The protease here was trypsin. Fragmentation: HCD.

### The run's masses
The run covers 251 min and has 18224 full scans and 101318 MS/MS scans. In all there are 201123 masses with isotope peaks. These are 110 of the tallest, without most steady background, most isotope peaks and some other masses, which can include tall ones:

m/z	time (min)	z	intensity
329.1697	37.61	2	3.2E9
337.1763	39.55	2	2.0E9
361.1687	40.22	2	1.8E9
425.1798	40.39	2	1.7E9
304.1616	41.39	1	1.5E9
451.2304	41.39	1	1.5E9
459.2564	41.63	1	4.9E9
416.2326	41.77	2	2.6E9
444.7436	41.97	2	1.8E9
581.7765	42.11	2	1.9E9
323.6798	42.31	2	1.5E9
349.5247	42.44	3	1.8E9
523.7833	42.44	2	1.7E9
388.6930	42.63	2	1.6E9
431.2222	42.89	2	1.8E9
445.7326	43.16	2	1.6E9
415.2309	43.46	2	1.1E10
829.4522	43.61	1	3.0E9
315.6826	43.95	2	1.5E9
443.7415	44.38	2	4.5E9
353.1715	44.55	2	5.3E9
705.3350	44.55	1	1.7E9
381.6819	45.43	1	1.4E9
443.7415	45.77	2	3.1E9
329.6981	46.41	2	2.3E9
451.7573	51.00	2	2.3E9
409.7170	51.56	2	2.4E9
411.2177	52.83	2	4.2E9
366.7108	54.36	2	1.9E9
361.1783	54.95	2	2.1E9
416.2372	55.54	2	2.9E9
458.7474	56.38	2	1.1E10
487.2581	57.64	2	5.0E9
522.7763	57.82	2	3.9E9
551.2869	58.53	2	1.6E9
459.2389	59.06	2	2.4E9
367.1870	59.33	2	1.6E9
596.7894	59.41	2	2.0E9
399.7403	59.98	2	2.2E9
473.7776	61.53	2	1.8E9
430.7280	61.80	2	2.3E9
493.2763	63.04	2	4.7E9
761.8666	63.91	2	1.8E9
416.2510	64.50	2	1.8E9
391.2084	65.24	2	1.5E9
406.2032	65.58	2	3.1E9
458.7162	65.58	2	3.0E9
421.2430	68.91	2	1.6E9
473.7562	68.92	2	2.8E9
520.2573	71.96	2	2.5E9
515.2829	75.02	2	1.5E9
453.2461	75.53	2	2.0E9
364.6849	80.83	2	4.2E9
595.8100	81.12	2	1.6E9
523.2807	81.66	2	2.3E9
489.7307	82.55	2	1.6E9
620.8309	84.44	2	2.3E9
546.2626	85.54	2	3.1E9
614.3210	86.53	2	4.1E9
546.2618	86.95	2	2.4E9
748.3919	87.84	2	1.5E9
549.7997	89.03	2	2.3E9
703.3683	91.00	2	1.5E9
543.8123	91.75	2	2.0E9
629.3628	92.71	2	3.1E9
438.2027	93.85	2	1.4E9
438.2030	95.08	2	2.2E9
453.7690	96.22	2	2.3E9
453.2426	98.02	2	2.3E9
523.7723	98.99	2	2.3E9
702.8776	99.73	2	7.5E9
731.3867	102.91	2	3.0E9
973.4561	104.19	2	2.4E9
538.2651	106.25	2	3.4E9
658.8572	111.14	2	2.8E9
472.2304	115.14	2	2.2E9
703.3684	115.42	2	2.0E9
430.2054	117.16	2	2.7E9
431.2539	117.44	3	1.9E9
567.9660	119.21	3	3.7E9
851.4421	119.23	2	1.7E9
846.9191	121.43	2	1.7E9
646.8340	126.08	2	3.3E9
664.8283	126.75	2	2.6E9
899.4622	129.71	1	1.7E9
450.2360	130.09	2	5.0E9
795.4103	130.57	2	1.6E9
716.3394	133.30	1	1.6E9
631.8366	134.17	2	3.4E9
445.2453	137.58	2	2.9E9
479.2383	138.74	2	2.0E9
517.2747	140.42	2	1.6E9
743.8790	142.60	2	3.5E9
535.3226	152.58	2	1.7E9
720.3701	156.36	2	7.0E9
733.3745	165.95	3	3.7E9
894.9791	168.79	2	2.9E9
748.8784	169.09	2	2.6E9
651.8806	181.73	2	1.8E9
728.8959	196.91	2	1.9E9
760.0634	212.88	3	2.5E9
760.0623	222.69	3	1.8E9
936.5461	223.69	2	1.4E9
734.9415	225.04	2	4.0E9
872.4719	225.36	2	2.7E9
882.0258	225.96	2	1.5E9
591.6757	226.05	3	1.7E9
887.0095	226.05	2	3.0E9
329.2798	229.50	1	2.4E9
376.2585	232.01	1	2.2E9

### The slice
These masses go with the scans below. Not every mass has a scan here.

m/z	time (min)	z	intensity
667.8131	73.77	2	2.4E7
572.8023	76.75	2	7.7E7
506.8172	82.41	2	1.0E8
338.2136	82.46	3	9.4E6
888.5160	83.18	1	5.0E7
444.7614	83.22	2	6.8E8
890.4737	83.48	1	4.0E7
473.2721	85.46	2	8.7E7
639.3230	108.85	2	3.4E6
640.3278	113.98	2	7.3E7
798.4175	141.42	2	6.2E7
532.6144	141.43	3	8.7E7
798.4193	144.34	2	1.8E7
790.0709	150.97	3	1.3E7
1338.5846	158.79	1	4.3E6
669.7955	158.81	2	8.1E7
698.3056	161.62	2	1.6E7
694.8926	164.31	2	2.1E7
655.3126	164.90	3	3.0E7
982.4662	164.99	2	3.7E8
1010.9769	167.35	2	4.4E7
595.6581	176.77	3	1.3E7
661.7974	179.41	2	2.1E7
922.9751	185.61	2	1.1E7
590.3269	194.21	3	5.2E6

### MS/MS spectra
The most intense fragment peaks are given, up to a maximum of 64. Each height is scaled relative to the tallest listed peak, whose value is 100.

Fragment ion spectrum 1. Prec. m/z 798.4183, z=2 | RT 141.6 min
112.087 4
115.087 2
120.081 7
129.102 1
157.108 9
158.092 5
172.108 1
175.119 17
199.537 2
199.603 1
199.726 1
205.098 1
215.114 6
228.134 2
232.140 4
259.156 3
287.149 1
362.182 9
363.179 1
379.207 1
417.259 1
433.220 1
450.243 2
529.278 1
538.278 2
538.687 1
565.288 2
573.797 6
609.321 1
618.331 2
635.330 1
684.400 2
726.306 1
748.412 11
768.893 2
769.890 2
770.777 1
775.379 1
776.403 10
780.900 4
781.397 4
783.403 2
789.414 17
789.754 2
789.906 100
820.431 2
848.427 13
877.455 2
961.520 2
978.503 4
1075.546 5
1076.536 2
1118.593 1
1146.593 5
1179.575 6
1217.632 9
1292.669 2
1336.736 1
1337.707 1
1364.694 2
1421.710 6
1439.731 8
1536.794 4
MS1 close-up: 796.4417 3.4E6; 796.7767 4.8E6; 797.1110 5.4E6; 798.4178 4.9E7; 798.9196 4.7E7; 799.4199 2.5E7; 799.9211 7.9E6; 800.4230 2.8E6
ID: RFLSNTELNAAFGR (99%)
Peaks accounted for:
immonium R-NH3: 112.09
immonium F: 120.08
y1-H2O: 157.11
y1-NH3: 158.09
y1: 175.12
int FG: 205.10
y2-NH3: 215.11
int LN: 228.13
y2: 232.14
b2-NH3: 287.15
y3-NH3: 362.18
y3: 379.21
b3: 417.26
y4-NH3: 433.22
y4: 450.24
b9-H2O^2: 529.28
b9^2: 538.28
b10-NH3^2: 565.29
b10^2: 573.80
b11^2: 609.32
b5: 618.33
y6: 635.33
y7: 748.41
prec-H2O^2: 789.41
prec-NH3^2: 789.91
a7: 820.43
b7: 848.43
y8: 877.46
b8: 961.52
y9: 978.50
b9: 1075.55
a10: 1118.59
b10: 1146.59
y11: 1179.58
b11: 1217.63
y12: 1292.67
b12: 1364.69
b13: 1421.71
y13: 1439.73

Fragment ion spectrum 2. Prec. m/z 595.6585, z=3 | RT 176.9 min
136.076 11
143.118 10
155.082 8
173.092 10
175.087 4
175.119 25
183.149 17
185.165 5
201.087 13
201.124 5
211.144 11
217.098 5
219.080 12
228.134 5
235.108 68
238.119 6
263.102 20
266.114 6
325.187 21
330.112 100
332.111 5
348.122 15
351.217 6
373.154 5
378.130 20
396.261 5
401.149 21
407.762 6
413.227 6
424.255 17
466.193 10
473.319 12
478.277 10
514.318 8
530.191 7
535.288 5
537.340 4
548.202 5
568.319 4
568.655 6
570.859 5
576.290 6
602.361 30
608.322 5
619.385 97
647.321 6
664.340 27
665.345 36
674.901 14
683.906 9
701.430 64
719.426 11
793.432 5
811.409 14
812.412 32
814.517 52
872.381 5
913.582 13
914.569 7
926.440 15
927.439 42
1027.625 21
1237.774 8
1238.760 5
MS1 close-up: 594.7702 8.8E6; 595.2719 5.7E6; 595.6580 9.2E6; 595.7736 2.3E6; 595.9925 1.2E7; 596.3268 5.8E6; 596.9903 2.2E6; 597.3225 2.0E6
ID: EAM(ox)AEPLNVIVEAVKR (95%) or ESMAEPLNVIVEAVKR (5%)
Peaks accounted for, assuming the first:
a2: 173.09
y1: 175.12
int PL-CO: 183.15
b2: 201.09
int PL: 211.14
int AM(ox): 219.08
int LN: 228.13
int PLN: 325.19
b3-H2O: 330.11
b3: 348.12
y6^2: 351.22
b4-H2O: 401.15
y7^2: 407.76
int PLNV: 424.26
y4: 473.32
y9^2: 514.32
b5-H2O: 530.19
int PLNVI: 537.34
b5: 548.20
y10^2: 570.86
y5: 602.36
y11^2: 619.39
y12-H2O^2: 674.90
y12^2: 683.91
y6: 701.43
y13^2: 719.43
y7: 814.52
b8: 872.38
y8: 913.58
y9: 1027.63

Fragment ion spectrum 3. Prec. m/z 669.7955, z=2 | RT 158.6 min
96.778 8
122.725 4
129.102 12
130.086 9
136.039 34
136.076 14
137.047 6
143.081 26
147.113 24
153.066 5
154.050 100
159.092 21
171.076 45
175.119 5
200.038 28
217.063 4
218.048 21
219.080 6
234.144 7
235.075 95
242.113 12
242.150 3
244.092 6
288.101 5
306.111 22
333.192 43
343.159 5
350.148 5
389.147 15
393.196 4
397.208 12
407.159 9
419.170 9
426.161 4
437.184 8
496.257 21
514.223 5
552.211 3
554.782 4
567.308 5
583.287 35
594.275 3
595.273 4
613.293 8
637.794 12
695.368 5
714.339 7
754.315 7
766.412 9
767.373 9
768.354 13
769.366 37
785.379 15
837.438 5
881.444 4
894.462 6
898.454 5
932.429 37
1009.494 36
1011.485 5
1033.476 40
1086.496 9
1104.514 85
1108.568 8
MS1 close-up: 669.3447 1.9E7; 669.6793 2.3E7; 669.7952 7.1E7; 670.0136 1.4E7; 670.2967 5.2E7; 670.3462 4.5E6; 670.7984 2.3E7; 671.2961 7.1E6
ID: SM(ox)ATYWSYWK (99%)
Peaks accounted for:
y1-H2O: 129.10
y1-NH3: 130.09
immonium Y: 136.08
y1: 147.11
immonium W: 159.09
b2-CH4SO: 171.08
b2-H2O: 217.06
int M(ox)A: 219.08
b2: 235.08
b3-CH4SO: 242.11
b3-H2O: 288.10
b3: 306.11
y2: 333.19
b4-CH4SO: 343.16
int YW: 350.15
b4-H2O: 389.15
b4: 407.16
int YWS-H2O: 419.17
int YWS: 437.18
y3: 496.26
b5-H2O: 552.21
y4: 583.29
prec-CH4SO^2: 637.79
y5: 769.37
y6: 932.43
y7: 1033.48
y8-H2O: 1086.50
y8: 1104.51

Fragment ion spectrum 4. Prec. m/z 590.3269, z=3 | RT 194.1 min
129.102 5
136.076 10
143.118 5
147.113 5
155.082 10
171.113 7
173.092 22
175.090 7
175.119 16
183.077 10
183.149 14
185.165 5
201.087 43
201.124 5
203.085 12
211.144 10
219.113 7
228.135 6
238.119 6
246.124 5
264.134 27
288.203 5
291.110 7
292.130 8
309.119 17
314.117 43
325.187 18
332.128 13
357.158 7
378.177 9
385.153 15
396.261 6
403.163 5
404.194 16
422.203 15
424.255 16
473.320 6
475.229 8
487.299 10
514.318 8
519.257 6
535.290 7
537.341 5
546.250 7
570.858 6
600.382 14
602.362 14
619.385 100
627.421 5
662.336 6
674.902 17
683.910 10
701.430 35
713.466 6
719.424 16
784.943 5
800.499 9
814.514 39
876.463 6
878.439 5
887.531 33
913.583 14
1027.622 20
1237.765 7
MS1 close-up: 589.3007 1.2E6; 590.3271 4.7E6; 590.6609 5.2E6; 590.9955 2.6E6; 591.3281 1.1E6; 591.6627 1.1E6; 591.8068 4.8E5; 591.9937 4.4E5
Against scan 2, the neutral mass is about 15.99 Da lighter. Recurring here: that scan's y7, y8, y9, y9^2, y10^2, y11^2, y12^2 and y13^2. Moved by the same mass: scan 2's b3 to 332.13.
ID: EAMAEPLNVIVEAVKR (99%)
Peaks accounted for:
int AV-CO: 143.12
int AV: 171.11
a2: 173.09
int AM-CO: 175.09
y1: 175.12
b2-H2O: 183.08
int PL-CO: 183.15
b2: 201.09
int AM: 203.09
int PL: 211.14
int LN: 228.14
b3-H2O: 314.12
int PLN: 325.19
b3: 332.13
b4-H2O: 385.15
b4: 403.16
int PLNV: 424.26
y4: 473.32
y9^2: 514.32
int PLNVI: 537.34
y10^2: 570.86
y5: 602.36
y11^2: 619.39
y12-H2O^2: 674.90
y12^2: 683.91
y6: 701.43
y13^2: 719.42
y14^2: 784.94
y7: 814.51
y8: 913.58
y9: 1027.62
y11: 1237.77

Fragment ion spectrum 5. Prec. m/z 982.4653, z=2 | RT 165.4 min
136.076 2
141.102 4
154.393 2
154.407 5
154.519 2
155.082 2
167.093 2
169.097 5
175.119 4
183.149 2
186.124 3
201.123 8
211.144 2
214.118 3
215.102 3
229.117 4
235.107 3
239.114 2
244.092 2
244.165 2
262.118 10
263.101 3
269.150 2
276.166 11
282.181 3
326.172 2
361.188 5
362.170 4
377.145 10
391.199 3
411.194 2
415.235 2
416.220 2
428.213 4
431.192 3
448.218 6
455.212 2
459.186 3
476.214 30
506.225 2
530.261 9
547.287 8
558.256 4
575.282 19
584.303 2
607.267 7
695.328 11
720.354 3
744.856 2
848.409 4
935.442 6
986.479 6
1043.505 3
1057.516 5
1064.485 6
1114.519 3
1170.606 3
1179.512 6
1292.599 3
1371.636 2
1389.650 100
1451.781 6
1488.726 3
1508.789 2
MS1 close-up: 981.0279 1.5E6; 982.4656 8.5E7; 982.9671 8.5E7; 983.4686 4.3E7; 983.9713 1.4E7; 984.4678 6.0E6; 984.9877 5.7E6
ID: VDFNVPLDDTGAITDDTR (99%)
Peaks accounted for:
y1: 175.12
int PL-CO: 183.15
int NV-CO: 186.12
int LD-CO: 201.12
int PL: 211.14
int NV: 214.12
b2: 215.10
int LD: 229.12
int DF-CO: 235.11
int FN: 262.12
int DF: 263.10
y2: 276.17
int PLD: 326.17
int FNV: 361.19
b3: 362.17
int DFN: 377.15
a4: 448.22
b4-NH3: 459.19
b4: 476.21
y4: 506.23
a5: 547.29
b5-NH3: 558.26
b5: 575.28
y5: 607.27
y13^2: 695.33
y6: 720.35
y14^2: 744.86
y8: 848.41
y10: 1064.49
y11: 1179.51
y12: 1292.60
y13-H2O: 1371.64
y13: 1389.65
y14: 1488.73

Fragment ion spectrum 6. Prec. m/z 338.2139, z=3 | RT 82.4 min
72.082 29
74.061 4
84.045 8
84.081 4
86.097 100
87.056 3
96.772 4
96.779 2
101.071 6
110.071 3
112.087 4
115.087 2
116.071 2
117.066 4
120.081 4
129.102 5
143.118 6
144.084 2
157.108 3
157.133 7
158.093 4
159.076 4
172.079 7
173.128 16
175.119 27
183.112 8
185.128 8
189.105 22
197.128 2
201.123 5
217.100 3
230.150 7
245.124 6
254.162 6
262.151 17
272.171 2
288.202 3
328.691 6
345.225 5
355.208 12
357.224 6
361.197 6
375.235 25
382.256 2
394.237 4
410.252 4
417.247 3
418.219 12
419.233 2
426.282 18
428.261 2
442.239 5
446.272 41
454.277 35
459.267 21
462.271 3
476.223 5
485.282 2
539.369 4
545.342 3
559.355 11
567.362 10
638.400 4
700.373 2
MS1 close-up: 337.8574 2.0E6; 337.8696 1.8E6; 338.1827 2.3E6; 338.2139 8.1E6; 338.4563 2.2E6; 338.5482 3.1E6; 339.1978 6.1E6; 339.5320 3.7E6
ID: RPTVLALSR (99%)
Peaks accounted for:
immonium V: 72.08
immonium T: 74.06
immonium L/I: 86.10
immonium R-NH3: 112.09
y1-H2O: 157.11
int LA-CO: 157.13
y1-NH3: 158.09
int TV-CO: 173.13
y1: 175.12
int TV-H2O: 183.11
int LA: 185.13
int TV: 201.12
y2-NH3: 245.12
b2: 254.16
y2: 262.15
b3: 355.21
y3-H2O: 357.22
y3: 375.24
a4: 426.28
y4-H2O: 428.26
y4: 446.27
b4: 454.28
a5: 539.37
y5: 559.36
b5: 567.36
b6: 638.40

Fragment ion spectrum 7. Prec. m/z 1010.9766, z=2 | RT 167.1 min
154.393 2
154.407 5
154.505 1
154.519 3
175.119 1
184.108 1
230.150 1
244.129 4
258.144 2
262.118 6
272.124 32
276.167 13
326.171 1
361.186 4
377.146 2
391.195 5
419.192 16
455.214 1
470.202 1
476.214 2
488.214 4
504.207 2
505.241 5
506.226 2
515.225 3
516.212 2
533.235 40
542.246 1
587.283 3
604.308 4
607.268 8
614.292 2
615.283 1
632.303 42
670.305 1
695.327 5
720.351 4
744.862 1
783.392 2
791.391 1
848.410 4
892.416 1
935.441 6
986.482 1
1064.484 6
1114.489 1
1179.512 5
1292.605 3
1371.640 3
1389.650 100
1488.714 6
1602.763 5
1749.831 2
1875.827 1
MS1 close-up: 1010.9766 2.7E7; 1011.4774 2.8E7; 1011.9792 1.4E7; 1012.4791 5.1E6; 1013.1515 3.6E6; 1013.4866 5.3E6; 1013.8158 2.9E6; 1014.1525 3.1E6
Against scan 5, this peptide measures about 57.02 Da heavier. Shared peaks include that scan's y8, y10, y11, y12, y13, y13^2, y14 and y14^2. Shifted by that mass: that scan's b2 to 272.12, b3 to 419.19, b4 to 533.24, b5 to 632.30.
ID: (cam)-VDFNVPLDDTGAITDDTR (60%) or VD(cam)FNVPLDDTGAITDDTR (10%) or another sequence or form (30%)
Peaks accounted for, assuming the first:
y1: 175.12
a2: 244.13
int FN: 262.12
b2: 272.12
y2: 276.17
int PLD: 326.17
int FNV: 361.19
int DFN: 377.15
y3: 391.20
b3: 419.19
int DFNV: 476.21
y4-H2O: 488.21
a4: 505.24
b4-H2O: 515.23
b4-NH3: 516.21
b4: 533.24
int PLDDT: 542.25
a5: 604.31
y5: 607.27
b5-H2O: 614.29
b5-NH3: 615.28
b5: 632.30
y13^2: 695.33
y6: 720.35
y14^2: 744.86
y7: 791.39
y8: 848.41
y10: 1064.48
y11: 1179.51
y12: 1292.61
y13-H2O: 1371.64
y13: 1389.65
y14: 1488.71
y15: 1602.76
y16: 1749.83

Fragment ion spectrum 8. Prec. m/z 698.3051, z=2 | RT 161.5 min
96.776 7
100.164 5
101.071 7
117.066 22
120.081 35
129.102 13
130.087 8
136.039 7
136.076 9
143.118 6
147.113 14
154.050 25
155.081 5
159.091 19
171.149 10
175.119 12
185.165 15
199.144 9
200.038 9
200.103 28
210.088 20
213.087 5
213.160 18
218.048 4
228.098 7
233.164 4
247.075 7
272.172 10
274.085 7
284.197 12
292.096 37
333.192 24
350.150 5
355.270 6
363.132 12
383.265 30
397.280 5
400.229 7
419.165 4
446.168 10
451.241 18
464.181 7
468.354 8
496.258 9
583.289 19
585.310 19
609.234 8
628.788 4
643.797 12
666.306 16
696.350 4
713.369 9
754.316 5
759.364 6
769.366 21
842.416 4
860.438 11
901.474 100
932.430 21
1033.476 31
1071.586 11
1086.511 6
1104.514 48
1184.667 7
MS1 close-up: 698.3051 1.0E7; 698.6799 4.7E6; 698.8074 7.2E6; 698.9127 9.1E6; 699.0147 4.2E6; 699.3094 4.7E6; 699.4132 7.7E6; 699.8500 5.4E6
Relative to scan 3, this peptide measures about 57.02 Da heavier. Shared peaks include that scan's y1, y2, y3, y4, y5, y6, y7 and y8. Shifted by that mass: scan 3's b2 to 292.10, b3 to 363.13, b4 to 464.18.
ID: (cam)-SM(ox)ATYWSYWK (85%) or another sequence or form (15%)
Peaks accounted for:
a1: 117.07
y1-H2O: 129.10
y1-NH3: 130.09
immonium Y: 136.08
y1: 147.11
immonium W: 159.09
b2-CH4SO: 228.10
b2-H2O: 274.09
b2: 292.10
y2: 333.19
b3: 363.13
b4-H2O: 446.17
b4: 464.18
y3: 496.26
y4: 583.29
b5-H2O: 609.23
prec-CH4SO^2: 666.31
y5: 769.37
y6: 932.43
y7: 1033.48
y8-H2O: 1086.51
y8: 1104.51

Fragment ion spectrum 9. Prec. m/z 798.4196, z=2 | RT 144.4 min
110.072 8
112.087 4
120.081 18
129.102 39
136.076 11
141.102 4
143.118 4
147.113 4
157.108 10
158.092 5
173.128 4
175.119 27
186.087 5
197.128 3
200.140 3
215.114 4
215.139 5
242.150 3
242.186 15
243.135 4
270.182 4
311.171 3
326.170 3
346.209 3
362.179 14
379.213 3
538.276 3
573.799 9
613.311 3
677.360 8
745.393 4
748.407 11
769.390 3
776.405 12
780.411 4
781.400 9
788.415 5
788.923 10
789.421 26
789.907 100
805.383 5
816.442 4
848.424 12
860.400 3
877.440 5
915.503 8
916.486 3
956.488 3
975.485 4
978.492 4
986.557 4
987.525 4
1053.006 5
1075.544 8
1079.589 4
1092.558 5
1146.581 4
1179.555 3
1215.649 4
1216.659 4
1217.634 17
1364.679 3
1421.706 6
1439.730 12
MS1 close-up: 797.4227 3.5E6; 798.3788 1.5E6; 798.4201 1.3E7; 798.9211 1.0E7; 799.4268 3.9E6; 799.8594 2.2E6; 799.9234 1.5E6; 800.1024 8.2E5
Same precursor as scan 1, but 3 min later. Shared peaks include that scan's b13, y1, y3, y7, y8, y9, y11 and y13.
ID: RFLSNTELNAAFGR (99%)
Peaks accounted for:
immonium R-NH3: 112.09
immonium F: 120.08
y1-H2O: 157.11
y1-NH3: 158.09
y1: 175.12
int NA: 186.09
y2-NH3: 215.11
int EL-CO: 215.14
int EL: 243.14
y3-NH3: 362.18
y3: 379.21
b9^2: 538.28
b10^2: 573.80
y7: 748.41
prec-H2O^2: 789.42
prec-NH3^2: 789.91
b7: 848.42
y8: 877.44
y9: 978.49
b9: 1075.54
y10: 1092.56
b10: 1146.58
y11: 1179.56
b11: 1217.63
b12: 1364.68
b13: 1421.71
y13: 1439.73

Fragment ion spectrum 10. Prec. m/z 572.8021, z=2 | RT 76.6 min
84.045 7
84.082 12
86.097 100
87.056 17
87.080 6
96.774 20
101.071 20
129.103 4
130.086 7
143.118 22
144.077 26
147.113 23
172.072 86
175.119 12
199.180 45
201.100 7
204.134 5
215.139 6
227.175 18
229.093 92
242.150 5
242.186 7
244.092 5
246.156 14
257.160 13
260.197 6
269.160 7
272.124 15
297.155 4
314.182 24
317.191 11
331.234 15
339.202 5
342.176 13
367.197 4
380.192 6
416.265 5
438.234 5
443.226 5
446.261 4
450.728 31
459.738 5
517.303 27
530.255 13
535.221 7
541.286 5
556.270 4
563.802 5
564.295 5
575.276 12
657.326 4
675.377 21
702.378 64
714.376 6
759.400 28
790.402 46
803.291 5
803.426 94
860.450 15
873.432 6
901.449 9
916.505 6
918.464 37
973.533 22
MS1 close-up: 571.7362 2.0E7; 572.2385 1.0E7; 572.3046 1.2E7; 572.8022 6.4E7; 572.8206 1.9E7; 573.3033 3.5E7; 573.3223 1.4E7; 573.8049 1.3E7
ID: (cam)-GGGLTGQADAIK (75%) or another sequence or form (25%)
Peaks accounted for:
immonium Q-NH3: 84.05
immonium K-NH3: 84.08
immonium L/I: 86.10
a1: 87.06
immonium Q: 101.07
y1-H2O: 129.10
y1-NH3: 130.09
a2: 144.08
y1: 147.11
b2: 172.07
a3: 201.10
int LT: 215.14
b3: 229.09
y2-H2O: 242.19
y2: 260.20
a4: 314.18
y3: 331.23
b4: 342.18
b5: 443.23
y4: 446.26
y5: 517.30
prec-H2O^2: 563.80
y7: 702.38
y8: 803.43
y9: 916.51
y10: 973.53

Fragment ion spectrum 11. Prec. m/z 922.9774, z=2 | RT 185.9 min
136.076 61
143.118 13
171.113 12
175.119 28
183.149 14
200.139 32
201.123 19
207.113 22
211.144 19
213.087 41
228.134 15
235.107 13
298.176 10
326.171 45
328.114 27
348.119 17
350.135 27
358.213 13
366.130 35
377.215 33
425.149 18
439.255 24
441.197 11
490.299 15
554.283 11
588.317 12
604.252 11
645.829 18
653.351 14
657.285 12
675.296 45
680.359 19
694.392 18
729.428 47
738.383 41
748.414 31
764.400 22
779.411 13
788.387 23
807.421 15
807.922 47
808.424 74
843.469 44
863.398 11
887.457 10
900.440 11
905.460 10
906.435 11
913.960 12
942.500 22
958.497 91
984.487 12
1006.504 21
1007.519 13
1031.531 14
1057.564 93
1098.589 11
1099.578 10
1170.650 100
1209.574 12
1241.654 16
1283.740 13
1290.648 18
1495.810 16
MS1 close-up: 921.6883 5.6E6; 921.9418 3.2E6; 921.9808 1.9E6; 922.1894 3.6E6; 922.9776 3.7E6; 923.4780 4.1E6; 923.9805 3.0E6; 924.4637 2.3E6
ID: SFDPDILVDNPAAITTR (99%)
Peaks accounted for:
y1: 175.12
a2: 207.11
int DP: 213.09
b2: 235.11
int PDI: 326.17
int DPD: 328.11
b3: 350.14
y3: 377.22
int PDIL: 439.26
int DPDI: 441.20
y4: 490.30
int PDILVD: 653.35
b6-H2O: 657.29
b6: 675.30
y7: 729.43
y14^2: 748.41
b7: 788.39
y8: 843.47
b8: 887.46
prec-H2O^2: 913.96
y9: 958.50
y10: 1057.56
y11: 1170.65
y12: 1283.74
y14: 1495.81

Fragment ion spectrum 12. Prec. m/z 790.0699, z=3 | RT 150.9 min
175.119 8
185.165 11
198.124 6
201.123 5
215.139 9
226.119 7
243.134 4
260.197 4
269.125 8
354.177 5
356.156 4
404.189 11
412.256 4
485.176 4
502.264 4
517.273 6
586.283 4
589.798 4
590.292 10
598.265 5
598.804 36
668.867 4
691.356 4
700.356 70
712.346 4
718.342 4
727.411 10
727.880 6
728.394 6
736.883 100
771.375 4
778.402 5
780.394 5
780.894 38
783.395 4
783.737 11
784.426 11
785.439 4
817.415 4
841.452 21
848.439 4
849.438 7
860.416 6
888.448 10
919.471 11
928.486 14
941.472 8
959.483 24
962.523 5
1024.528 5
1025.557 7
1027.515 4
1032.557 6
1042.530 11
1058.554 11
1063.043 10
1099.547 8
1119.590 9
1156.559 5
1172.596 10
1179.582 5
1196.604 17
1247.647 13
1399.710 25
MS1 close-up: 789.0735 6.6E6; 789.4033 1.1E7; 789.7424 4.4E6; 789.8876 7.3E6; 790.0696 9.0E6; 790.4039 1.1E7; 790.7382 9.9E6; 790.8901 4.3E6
ID: VPYIQTDAAVNPGNSGGPLINDR (99%)
Peaks accounted for:
y1: 175.12
int NPG: 269.13
int PGNS: 356.16
y3: 404.19
int PYIQ: 502.26
y4: 517.27
y12-H2O^2: 589.80
y12-NH3^2: 590.29
y12^2: 598.80
int PYIQTD: 718.34
y6: 727.41
y7: 784.43
b7: 817.42
y8: 841.45
b8: 888.45
y9: 928.49
b9-H2O: 941.47
b9: 959.48
y10-H2O: 1024.53
y10: 1042.53
b10: 1058.55
y11: 1099.55
b11: 1172.60
y12-NH3: 1179.58
y12: 1196.60

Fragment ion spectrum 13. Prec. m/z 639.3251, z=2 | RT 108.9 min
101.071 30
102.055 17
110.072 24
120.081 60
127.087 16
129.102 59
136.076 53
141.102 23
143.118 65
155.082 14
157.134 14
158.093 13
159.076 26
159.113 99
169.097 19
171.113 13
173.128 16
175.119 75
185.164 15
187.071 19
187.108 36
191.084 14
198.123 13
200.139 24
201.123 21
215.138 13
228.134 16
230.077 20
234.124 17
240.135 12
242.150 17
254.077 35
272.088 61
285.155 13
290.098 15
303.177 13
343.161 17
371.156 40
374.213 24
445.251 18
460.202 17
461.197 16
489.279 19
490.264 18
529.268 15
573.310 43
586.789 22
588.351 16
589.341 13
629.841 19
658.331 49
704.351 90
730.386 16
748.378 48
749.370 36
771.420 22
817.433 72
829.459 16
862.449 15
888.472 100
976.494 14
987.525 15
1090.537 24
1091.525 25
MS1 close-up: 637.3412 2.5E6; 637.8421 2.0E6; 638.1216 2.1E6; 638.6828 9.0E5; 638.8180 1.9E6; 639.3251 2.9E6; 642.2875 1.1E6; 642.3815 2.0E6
ID: DSSVALMQAAQR as its M+1 isotope (90%)
Peaks accounted for:
immonium Q: 101.07
y1-NH3: 158.09
y1: 175.12
b3-H2O: 272.09
b3: 290.10
y2: 303.18
b4-H2O: 371.16
y3: 374.21
y4: 445.25
b5: 460.20
y5: 573.31
y6: 704.35
y7: 817.43
y8: 888.47

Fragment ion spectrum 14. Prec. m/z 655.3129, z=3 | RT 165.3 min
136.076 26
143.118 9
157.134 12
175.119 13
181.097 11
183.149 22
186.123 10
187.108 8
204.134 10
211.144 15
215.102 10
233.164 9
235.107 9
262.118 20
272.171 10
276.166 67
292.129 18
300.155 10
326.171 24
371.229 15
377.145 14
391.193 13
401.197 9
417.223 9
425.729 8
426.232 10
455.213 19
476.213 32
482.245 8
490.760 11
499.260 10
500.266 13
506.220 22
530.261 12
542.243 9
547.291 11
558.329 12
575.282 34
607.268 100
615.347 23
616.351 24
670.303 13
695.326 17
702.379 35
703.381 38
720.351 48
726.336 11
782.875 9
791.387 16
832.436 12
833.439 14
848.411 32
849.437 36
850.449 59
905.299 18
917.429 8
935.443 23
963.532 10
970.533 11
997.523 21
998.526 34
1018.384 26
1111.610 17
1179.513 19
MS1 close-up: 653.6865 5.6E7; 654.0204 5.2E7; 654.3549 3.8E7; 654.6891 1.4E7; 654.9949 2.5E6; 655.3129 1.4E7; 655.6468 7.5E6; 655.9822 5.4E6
The same neutral mass as scan 5, in a different charge state and at about the same time. The peaks in common include scan 5's y1, y2, y4, y5, y6, y8, y11 and y13^2.
ID: VDFNVPLDDTGAITDDTR (99%)
Peaks accounted for:
y1: 175.12
a2: 187.11
b2: 215.10
y2: 276.17
int PLD: 326.17
int DFN: 377.15
y3: 391.19
b4: 476.21
y4: 506.22
int PLDDT: 542.24
b5: 575.28
y5: 607.27
y13^2: 695.33
y6: 720.35
y7: 791.39
y8: 848.41
y11: 1179.51

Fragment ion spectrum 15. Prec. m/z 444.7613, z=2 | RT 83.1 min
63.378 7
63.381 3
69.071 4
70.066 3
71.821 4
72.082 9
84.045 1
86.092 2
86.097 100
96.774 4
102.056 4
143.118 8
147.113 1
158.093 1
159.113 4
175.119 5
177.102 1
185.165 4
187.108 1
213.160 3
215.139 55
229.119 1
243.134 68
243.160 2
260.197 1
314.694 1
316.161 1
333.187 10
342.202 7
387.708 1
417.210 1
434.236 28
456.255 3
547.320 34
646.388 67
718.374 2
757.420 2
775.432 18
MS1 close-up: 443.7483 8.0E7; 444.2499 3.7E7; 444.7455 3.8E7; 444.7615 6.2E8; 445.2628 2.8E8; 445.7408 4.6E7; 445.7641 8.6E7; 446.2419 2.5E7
ID: IEVLTGTR (99%)
Peaks accounted for:
immonium V: 72.08
immonium E-H2O: 84.05
immonium L/I: 86.10
immonium E: 102.06
y1-NH3: 158.09
y1: 175.12
int VL-CO: 185.17
int VL: 213.16
a2: 215.14
int EV: 229.12
b2: 243.13
y6-H2O^2: 314.69
y3-NH3: 316.16
y3: 333.19
b3: 342.20
y4-NH3: 417.21
y4: 434.24
y5: 547.32
y6: 646.39
y7-H2O: 757.42
y7: 775.43

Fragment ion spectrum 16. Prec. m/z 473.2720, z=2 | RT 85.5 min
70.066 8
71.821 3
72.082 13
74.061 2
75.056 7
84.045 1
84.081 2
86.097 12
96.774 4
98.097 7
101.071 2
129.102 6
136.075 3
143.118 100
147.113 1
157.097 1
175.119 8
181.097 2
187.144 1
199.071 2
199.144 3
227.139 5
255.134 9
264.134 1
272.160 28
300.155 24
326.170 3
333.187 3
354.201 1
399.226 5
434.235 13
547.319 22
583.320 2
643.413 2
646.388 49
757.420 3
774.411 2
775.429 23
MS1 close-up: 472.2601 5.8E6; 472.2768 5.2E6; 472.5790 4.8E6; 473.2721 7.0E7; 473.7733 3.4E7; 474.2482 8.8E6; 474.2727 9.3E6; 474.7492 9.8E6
Against scan 15, the neutral mass is about 57.02 Da heavier. Shared peaks include that scan's y1, y3, y4, y5, y6 and y7. Shifted by that mass: that scan's b2 to 300.16, b3 to 399.23.
ID: (cam)-IEVLTGTR (85%) or another sequence or form (15%)
Peaks accounted for:
immonium V: 72.08
immonium T: 74.06
immonium E-H2O: 84.05
immonium L/I: 86.10
a1: 143.12
y1: 175.12
a2: 272.16
b2: 300.16
y3: 333.19
b3: 399.23
y4: 434.24
y5: 547.32
y6: 646.39
y7-H2O: 757.42
y7: 775.43

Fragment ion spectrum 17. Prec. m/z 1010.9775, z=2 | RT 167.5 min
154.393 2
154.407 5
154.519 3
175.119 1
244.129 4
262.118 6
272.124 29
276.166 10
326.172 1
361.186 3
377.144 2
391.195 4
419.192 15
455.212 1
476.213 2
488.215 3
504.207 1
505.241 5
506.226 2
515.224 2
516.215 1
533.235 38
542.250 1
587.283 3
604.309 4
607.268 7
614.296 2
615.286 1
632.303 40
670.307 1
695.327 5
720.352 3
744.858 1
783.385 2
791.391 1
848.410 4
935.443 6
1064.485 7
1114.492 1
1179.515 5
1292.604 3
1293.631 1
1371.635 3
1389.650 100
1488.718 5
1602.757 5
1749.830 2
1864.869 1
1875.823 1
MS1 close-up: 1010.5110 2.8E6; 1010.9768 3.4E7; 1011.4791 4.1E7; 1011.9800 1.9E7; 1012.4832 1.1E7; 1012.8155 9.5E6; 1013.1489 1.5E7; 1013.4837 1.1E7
Against scan 14, this peptide measures about 57.02 Da heavier. The peaks in common include that scan's y2, y3, y5, y6, y7, y8, y11 and y13^2. Shifted by that mass: that scan's b2 to 272.12, b4 to 533.24, b5 to 632.30.
ID: (cam)-VDFNVPLDDTGAITDDTR (80%) or VD(cam)FNVPLDDTGAITDDTR (5%) or another sequence or form (15%)
Peaks accounted for, assuming the first:
y1: 175.12
a2: 244.13
int FN: 262.12
b2: 272.12
y2: 276.17
int PLD: 326.17
int FNV: 361.19
int DFN: 377.14
y3: 391.20
b3: 419.19
int DFNV: 476.21
y4-H2O: 488.22
a4: 505.24
b4-H2O: 515.22
b4: 533.24
int PLDDT: 542.25
a5: 604.31
y5: 607.27
b5-H2O: 614.30
b5: 632.30
y13^2: 695.33
y6: 720.35
y14^2: 744.86
y7: 791.39
y8: 848.41
y10: 1064.49
y11: 1179.52
y12: 1292.60
y13-H2O: 1371.64
y13: 1389.65
y14: 1488.72
y15: 1602.76
y16: 1749.83
y17: 1864.87

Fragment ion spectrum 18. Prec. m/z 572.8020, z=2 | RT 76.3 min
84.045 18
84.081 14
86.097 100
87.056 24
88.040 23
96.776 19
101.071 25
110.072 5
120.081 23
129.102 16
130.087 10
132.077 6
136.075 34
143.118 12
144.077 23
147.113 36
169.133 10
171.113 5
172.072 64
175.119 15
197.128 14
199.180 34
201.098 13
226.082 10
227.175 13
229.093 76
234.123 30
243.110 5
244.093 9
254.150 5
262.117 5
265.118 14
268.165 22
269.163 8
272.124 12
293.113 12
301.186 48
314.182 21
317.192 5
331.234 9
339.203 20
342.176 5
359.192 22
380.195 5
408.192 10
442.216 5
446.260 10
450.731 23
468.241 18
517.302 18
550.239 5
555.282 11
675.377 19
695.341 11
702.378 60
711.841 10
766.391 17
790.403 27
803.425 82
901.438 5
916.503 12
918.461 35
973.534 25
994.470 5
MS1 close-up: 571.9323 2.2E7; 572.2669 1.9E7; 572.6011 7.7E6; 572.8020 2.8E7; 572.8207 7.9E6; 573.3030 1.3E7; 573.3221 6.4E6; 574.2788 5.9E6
ID: (cam)-GGGLTGQADAIK (70%) or another sequence or form (30%)
Peaks accounted for:
immonium Q-NH3: 84.05
immonium K-NH3: 84.08
immonium L/I: 86.10
a1: 87.06
immonium D: 88.04
immonium Q: 101.07
y1-H2O: 129.10
y1-NH3: 130.09
int GL-CO: 143.12
a2: 144.08
y1: 147.11
int GL: 171.11
b2: 172.07
a3: 201.10
b3: 229.09
a4: 314.18
y3: 331.23
b4: 342.18
y4: 446.26
y5: 517.30
y7: 702.38
y8: 803.43
y9: 916.50
y10: 973.53

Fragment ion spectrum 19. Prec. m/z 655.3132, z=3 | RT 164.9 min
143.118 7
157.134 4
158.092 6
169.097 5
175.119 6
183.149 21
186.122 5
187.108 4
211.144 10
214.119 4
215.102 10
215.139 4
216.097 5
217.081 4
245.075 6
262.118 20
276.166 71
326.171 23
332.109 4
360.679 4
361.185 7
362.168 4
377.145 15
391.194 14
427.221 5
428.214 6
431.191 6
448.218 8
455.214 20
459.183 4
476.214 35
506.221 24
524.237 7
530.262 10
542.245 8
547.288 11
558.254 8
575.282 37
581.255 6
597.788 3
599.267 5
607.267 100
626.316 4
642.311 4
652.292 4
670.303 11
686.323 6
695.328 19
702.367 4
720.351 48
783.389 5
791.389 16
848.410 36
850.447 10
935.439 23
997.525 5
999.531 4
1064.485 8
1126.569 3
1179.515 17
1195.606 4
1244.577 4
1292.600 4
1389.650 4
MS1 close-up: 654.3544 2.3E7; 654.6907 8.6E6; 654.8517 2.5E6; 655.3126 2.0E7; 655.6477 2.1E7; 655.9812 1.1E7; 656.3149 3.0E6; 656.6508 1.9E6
The same precursor as scan 14 and at about the same time. Shared peaks include scan 14's y3, y4, y5, y6, y7, y8, y11 and y13^2.
ID: VDFNVPLDDTGAITDDTR (99%)
Peaks accounted for:
y1-NH3: 158.09
y1: 175.12
int PL-CO: 183.15
int NV-CO: 186.12
a2: 187.11
int PL: 211.14
int NV: 214.12
b2: 215.10
int IT: 215.14
int DT: 217.08
int FN: 262.12
y2: 276.17
int PLD: 326.17
int DDT: 332.11
y6^2: 360.68
int FNV: 361.19
b3: 362.17
int DFN: 377.15
y3: 391.19
a4: 448.22
b4-NH3: 459.18
b4: 476.21
y4: 506.22
y10-NH3^2: 524.24
int PLDDT: 542.25
a5: 547.29
b5-NH3: 558.25
b5: 575.28
y11-H2O^2: 581.26
int PLDDTG: 599.27
y5: 607.27
y13-H2O^2: 686.32
y13^2: 695.33
y6: 720.35
y7: 791.39
y8: 848.41
y10: 1064.49
y11: 1179.52
b12: 1244.58
y12: 1292.60
y13: 1389.65

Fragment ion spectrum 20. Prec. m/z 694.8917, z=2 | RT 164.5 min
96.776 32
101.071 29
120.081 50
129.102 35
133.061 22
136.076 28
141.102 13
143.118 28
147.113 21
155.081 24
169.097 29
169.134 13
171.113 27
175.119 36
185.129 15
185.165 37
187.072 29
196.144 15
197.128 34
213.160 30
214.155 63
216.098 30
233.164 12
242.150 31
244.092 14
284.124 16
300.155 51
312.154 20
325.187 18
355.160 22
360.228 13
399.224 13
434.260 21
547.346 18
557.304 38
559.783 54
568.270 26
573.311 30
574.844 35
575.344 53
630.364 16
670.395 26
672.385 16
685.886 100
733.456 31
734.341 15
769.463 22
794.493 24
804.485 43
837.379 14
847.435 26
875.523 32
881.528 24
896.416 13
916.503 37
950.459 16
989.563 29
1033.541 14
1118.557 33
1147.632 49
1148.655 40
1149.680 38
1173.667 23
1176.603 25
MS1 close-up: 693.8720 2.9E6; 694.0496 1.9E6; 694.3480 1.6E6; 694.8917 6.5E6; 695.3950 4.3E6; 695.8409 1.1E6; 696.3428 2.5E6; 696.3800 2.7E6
ID: QLSANAASVLSSLK (99%)
Peaks accounted for:
a1: 101.07
y1-H2O: 129.10
y1: 147.11
a2: 214.16
b2: 242.15
b3-NH3: 312.15
y4: 434.26
y5: 547.35
b6-NH3: 568.27
prec-H2O^2: 685.89
y8: 804.49
y9: 875.52
y10: 989.56
y12: 1147.63

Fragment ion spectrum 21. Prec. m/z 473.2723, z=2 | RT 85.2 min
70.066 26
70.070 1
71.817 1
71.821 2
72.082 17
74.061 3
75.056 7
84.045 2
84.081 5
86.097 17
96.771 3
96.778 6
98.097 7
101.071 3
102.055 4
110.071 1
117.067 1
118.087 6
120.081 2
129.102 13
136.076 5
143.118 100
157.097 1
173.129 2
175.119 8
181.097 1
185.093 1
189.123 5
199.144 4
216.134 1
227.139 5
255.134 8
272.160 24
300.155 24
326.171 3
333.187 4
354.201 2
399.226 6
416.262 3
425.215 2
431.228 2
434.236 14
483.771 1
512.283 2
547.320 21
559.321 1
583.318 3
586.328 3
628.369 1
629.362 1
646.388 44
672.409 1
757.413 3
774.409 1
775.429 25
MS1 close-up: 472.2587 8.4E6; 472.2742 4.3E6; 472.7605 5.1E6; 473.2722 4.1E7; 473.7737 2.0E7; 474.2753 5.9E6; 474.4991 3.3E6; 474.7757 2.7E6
Same precursor as scan 16 and at about the same time. The peaks in common include that scan's b2, b3, y1, y3, y4, y5, y6 and y7.
ID: (cam)-IEVLTGTR (80%) or another sequence or form (20%)
Peaks accounted for:
immonium V: 72.08
immonium T: 74.06
immonium E-H2O: 84.05
immonium L/I: 86.10
immonium E: 102.06
a1: 143.12
y1: 175.12
a2: 272.16
b2: 300.16
y3: 333.19
b3: 399.23
y4: 434.24
y5: 547.32
y6-NH3: 629.36
y6: 646.39
y7-H2O: 757.41
y7: 775.43

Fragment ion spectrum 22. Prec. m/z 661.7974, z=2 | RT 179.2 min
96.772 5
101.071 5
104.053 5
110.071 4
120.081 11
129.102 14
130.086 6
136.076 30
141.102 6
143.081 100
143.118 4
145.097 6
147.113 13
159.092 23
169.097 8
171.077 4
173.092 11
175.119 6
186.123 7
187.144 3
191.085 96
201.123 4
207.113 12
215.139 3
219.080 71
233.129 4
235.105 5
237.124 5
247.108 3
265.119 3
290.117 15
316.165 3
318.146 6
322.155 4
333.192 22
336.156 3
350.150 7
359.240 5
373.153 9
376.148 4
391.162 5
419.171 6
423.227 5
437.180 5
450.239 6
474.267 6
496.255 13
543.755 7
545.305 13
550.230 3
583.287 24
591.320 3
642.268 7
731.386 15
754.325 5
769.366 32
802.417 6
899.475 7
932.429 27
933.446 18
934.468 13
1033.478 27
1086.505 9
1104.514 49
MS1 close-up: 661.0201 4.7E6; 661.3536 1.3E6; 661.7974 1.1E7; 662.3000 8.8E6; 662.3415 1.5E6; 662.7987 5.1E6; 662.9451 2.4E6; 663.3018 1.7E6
Against scan 3, the neutral mass is about 16.00 Da lighter. Recurring here: scan 3's y1, y2, y3, y4, y5, y6, y7 and y8. Shifted by that mass: that scan's b2 to 219.08, b3 to 290.12, b4 to 391.16.
ID: SMATYWSYWK (99%)
Peaks accounted for:
immonium M: 104.05
y1-H2O: 129.10
y1-NH3: 130.09
immonium Y: 136.08
int AT-CO: 145.10
y1: 147.11
immonium W: 159.09
int AT: 173.09
a2: 191.09
b2: 219.08
int TY-CO: 237.12
int TY-H2O: 247.11
int TY: 265.12
b3: 290.12
y2-NH3: 316.17
int ATY-H2O: 318.15
int YW-CO: 322.16
y2: 333.19
int ATY: 336.16
int YW: 350.15
b4-H2O: 373.15
b4: 391.16
int YWS-H2O: 419.17
int YWS: 437.18
y3: 496.26
y8-H2O^2: 543.76
y4: 583.29
y5: 769.37
y6: 932.43
y7: 1033.48
y8-H2O: 1086.51
y8: 1104.51

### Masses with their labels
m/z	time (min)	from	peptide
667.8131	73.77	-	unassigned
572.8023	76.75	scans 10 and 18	(cam)-GGGLTGQADAIK (uncertain)
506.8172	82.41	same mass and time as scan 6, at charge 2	RPTVLALSR
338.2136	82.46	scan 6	RPTVLALSR
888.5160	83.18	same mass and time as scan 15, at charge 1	IEVLTGTR
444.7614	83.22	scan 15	IEVLTGTR
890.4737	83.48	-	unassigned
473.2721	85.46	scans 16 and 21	(cam)-IEVLTGTR
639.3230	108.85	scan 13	DSSVALMQAAQR as its M+1 isotope
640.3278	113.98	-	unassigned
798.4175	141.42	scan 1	RFLSNTELNAAFGR
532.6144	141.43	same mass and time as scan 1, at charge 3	RFLSNTELNAAFGR
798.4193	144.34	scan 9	RFLSNTELNAAFGR
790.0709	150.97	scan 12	VPYIQTDAAVNPGNSGGPLINDR
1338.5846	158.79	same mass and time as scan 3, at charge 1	SM(ox)ATYWSYWK
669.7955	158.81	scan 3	SM(ox)ATYWSYWK
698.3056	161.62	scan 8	(cam)-SM(ox)ATYWSYWK
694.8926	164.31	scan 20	QLSANAASVLSSLK
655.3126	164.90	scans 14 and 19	VDFNVPLDDTGAITDDTR
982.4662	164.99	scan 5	VDFNVPLDDTGAITDDTR
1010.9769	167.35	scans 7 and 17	(cam)-VDFNVPLDDTGAITDDTR (site uncertain)
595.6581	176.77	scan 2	EAM(ox)AEPLNVIVEAVKR
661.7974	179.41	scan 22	SMATYWSYWK
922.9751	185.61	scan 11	SFDPDILVDNPAAITTR
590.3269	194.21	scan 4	EAMAEPLNVIVEAVKR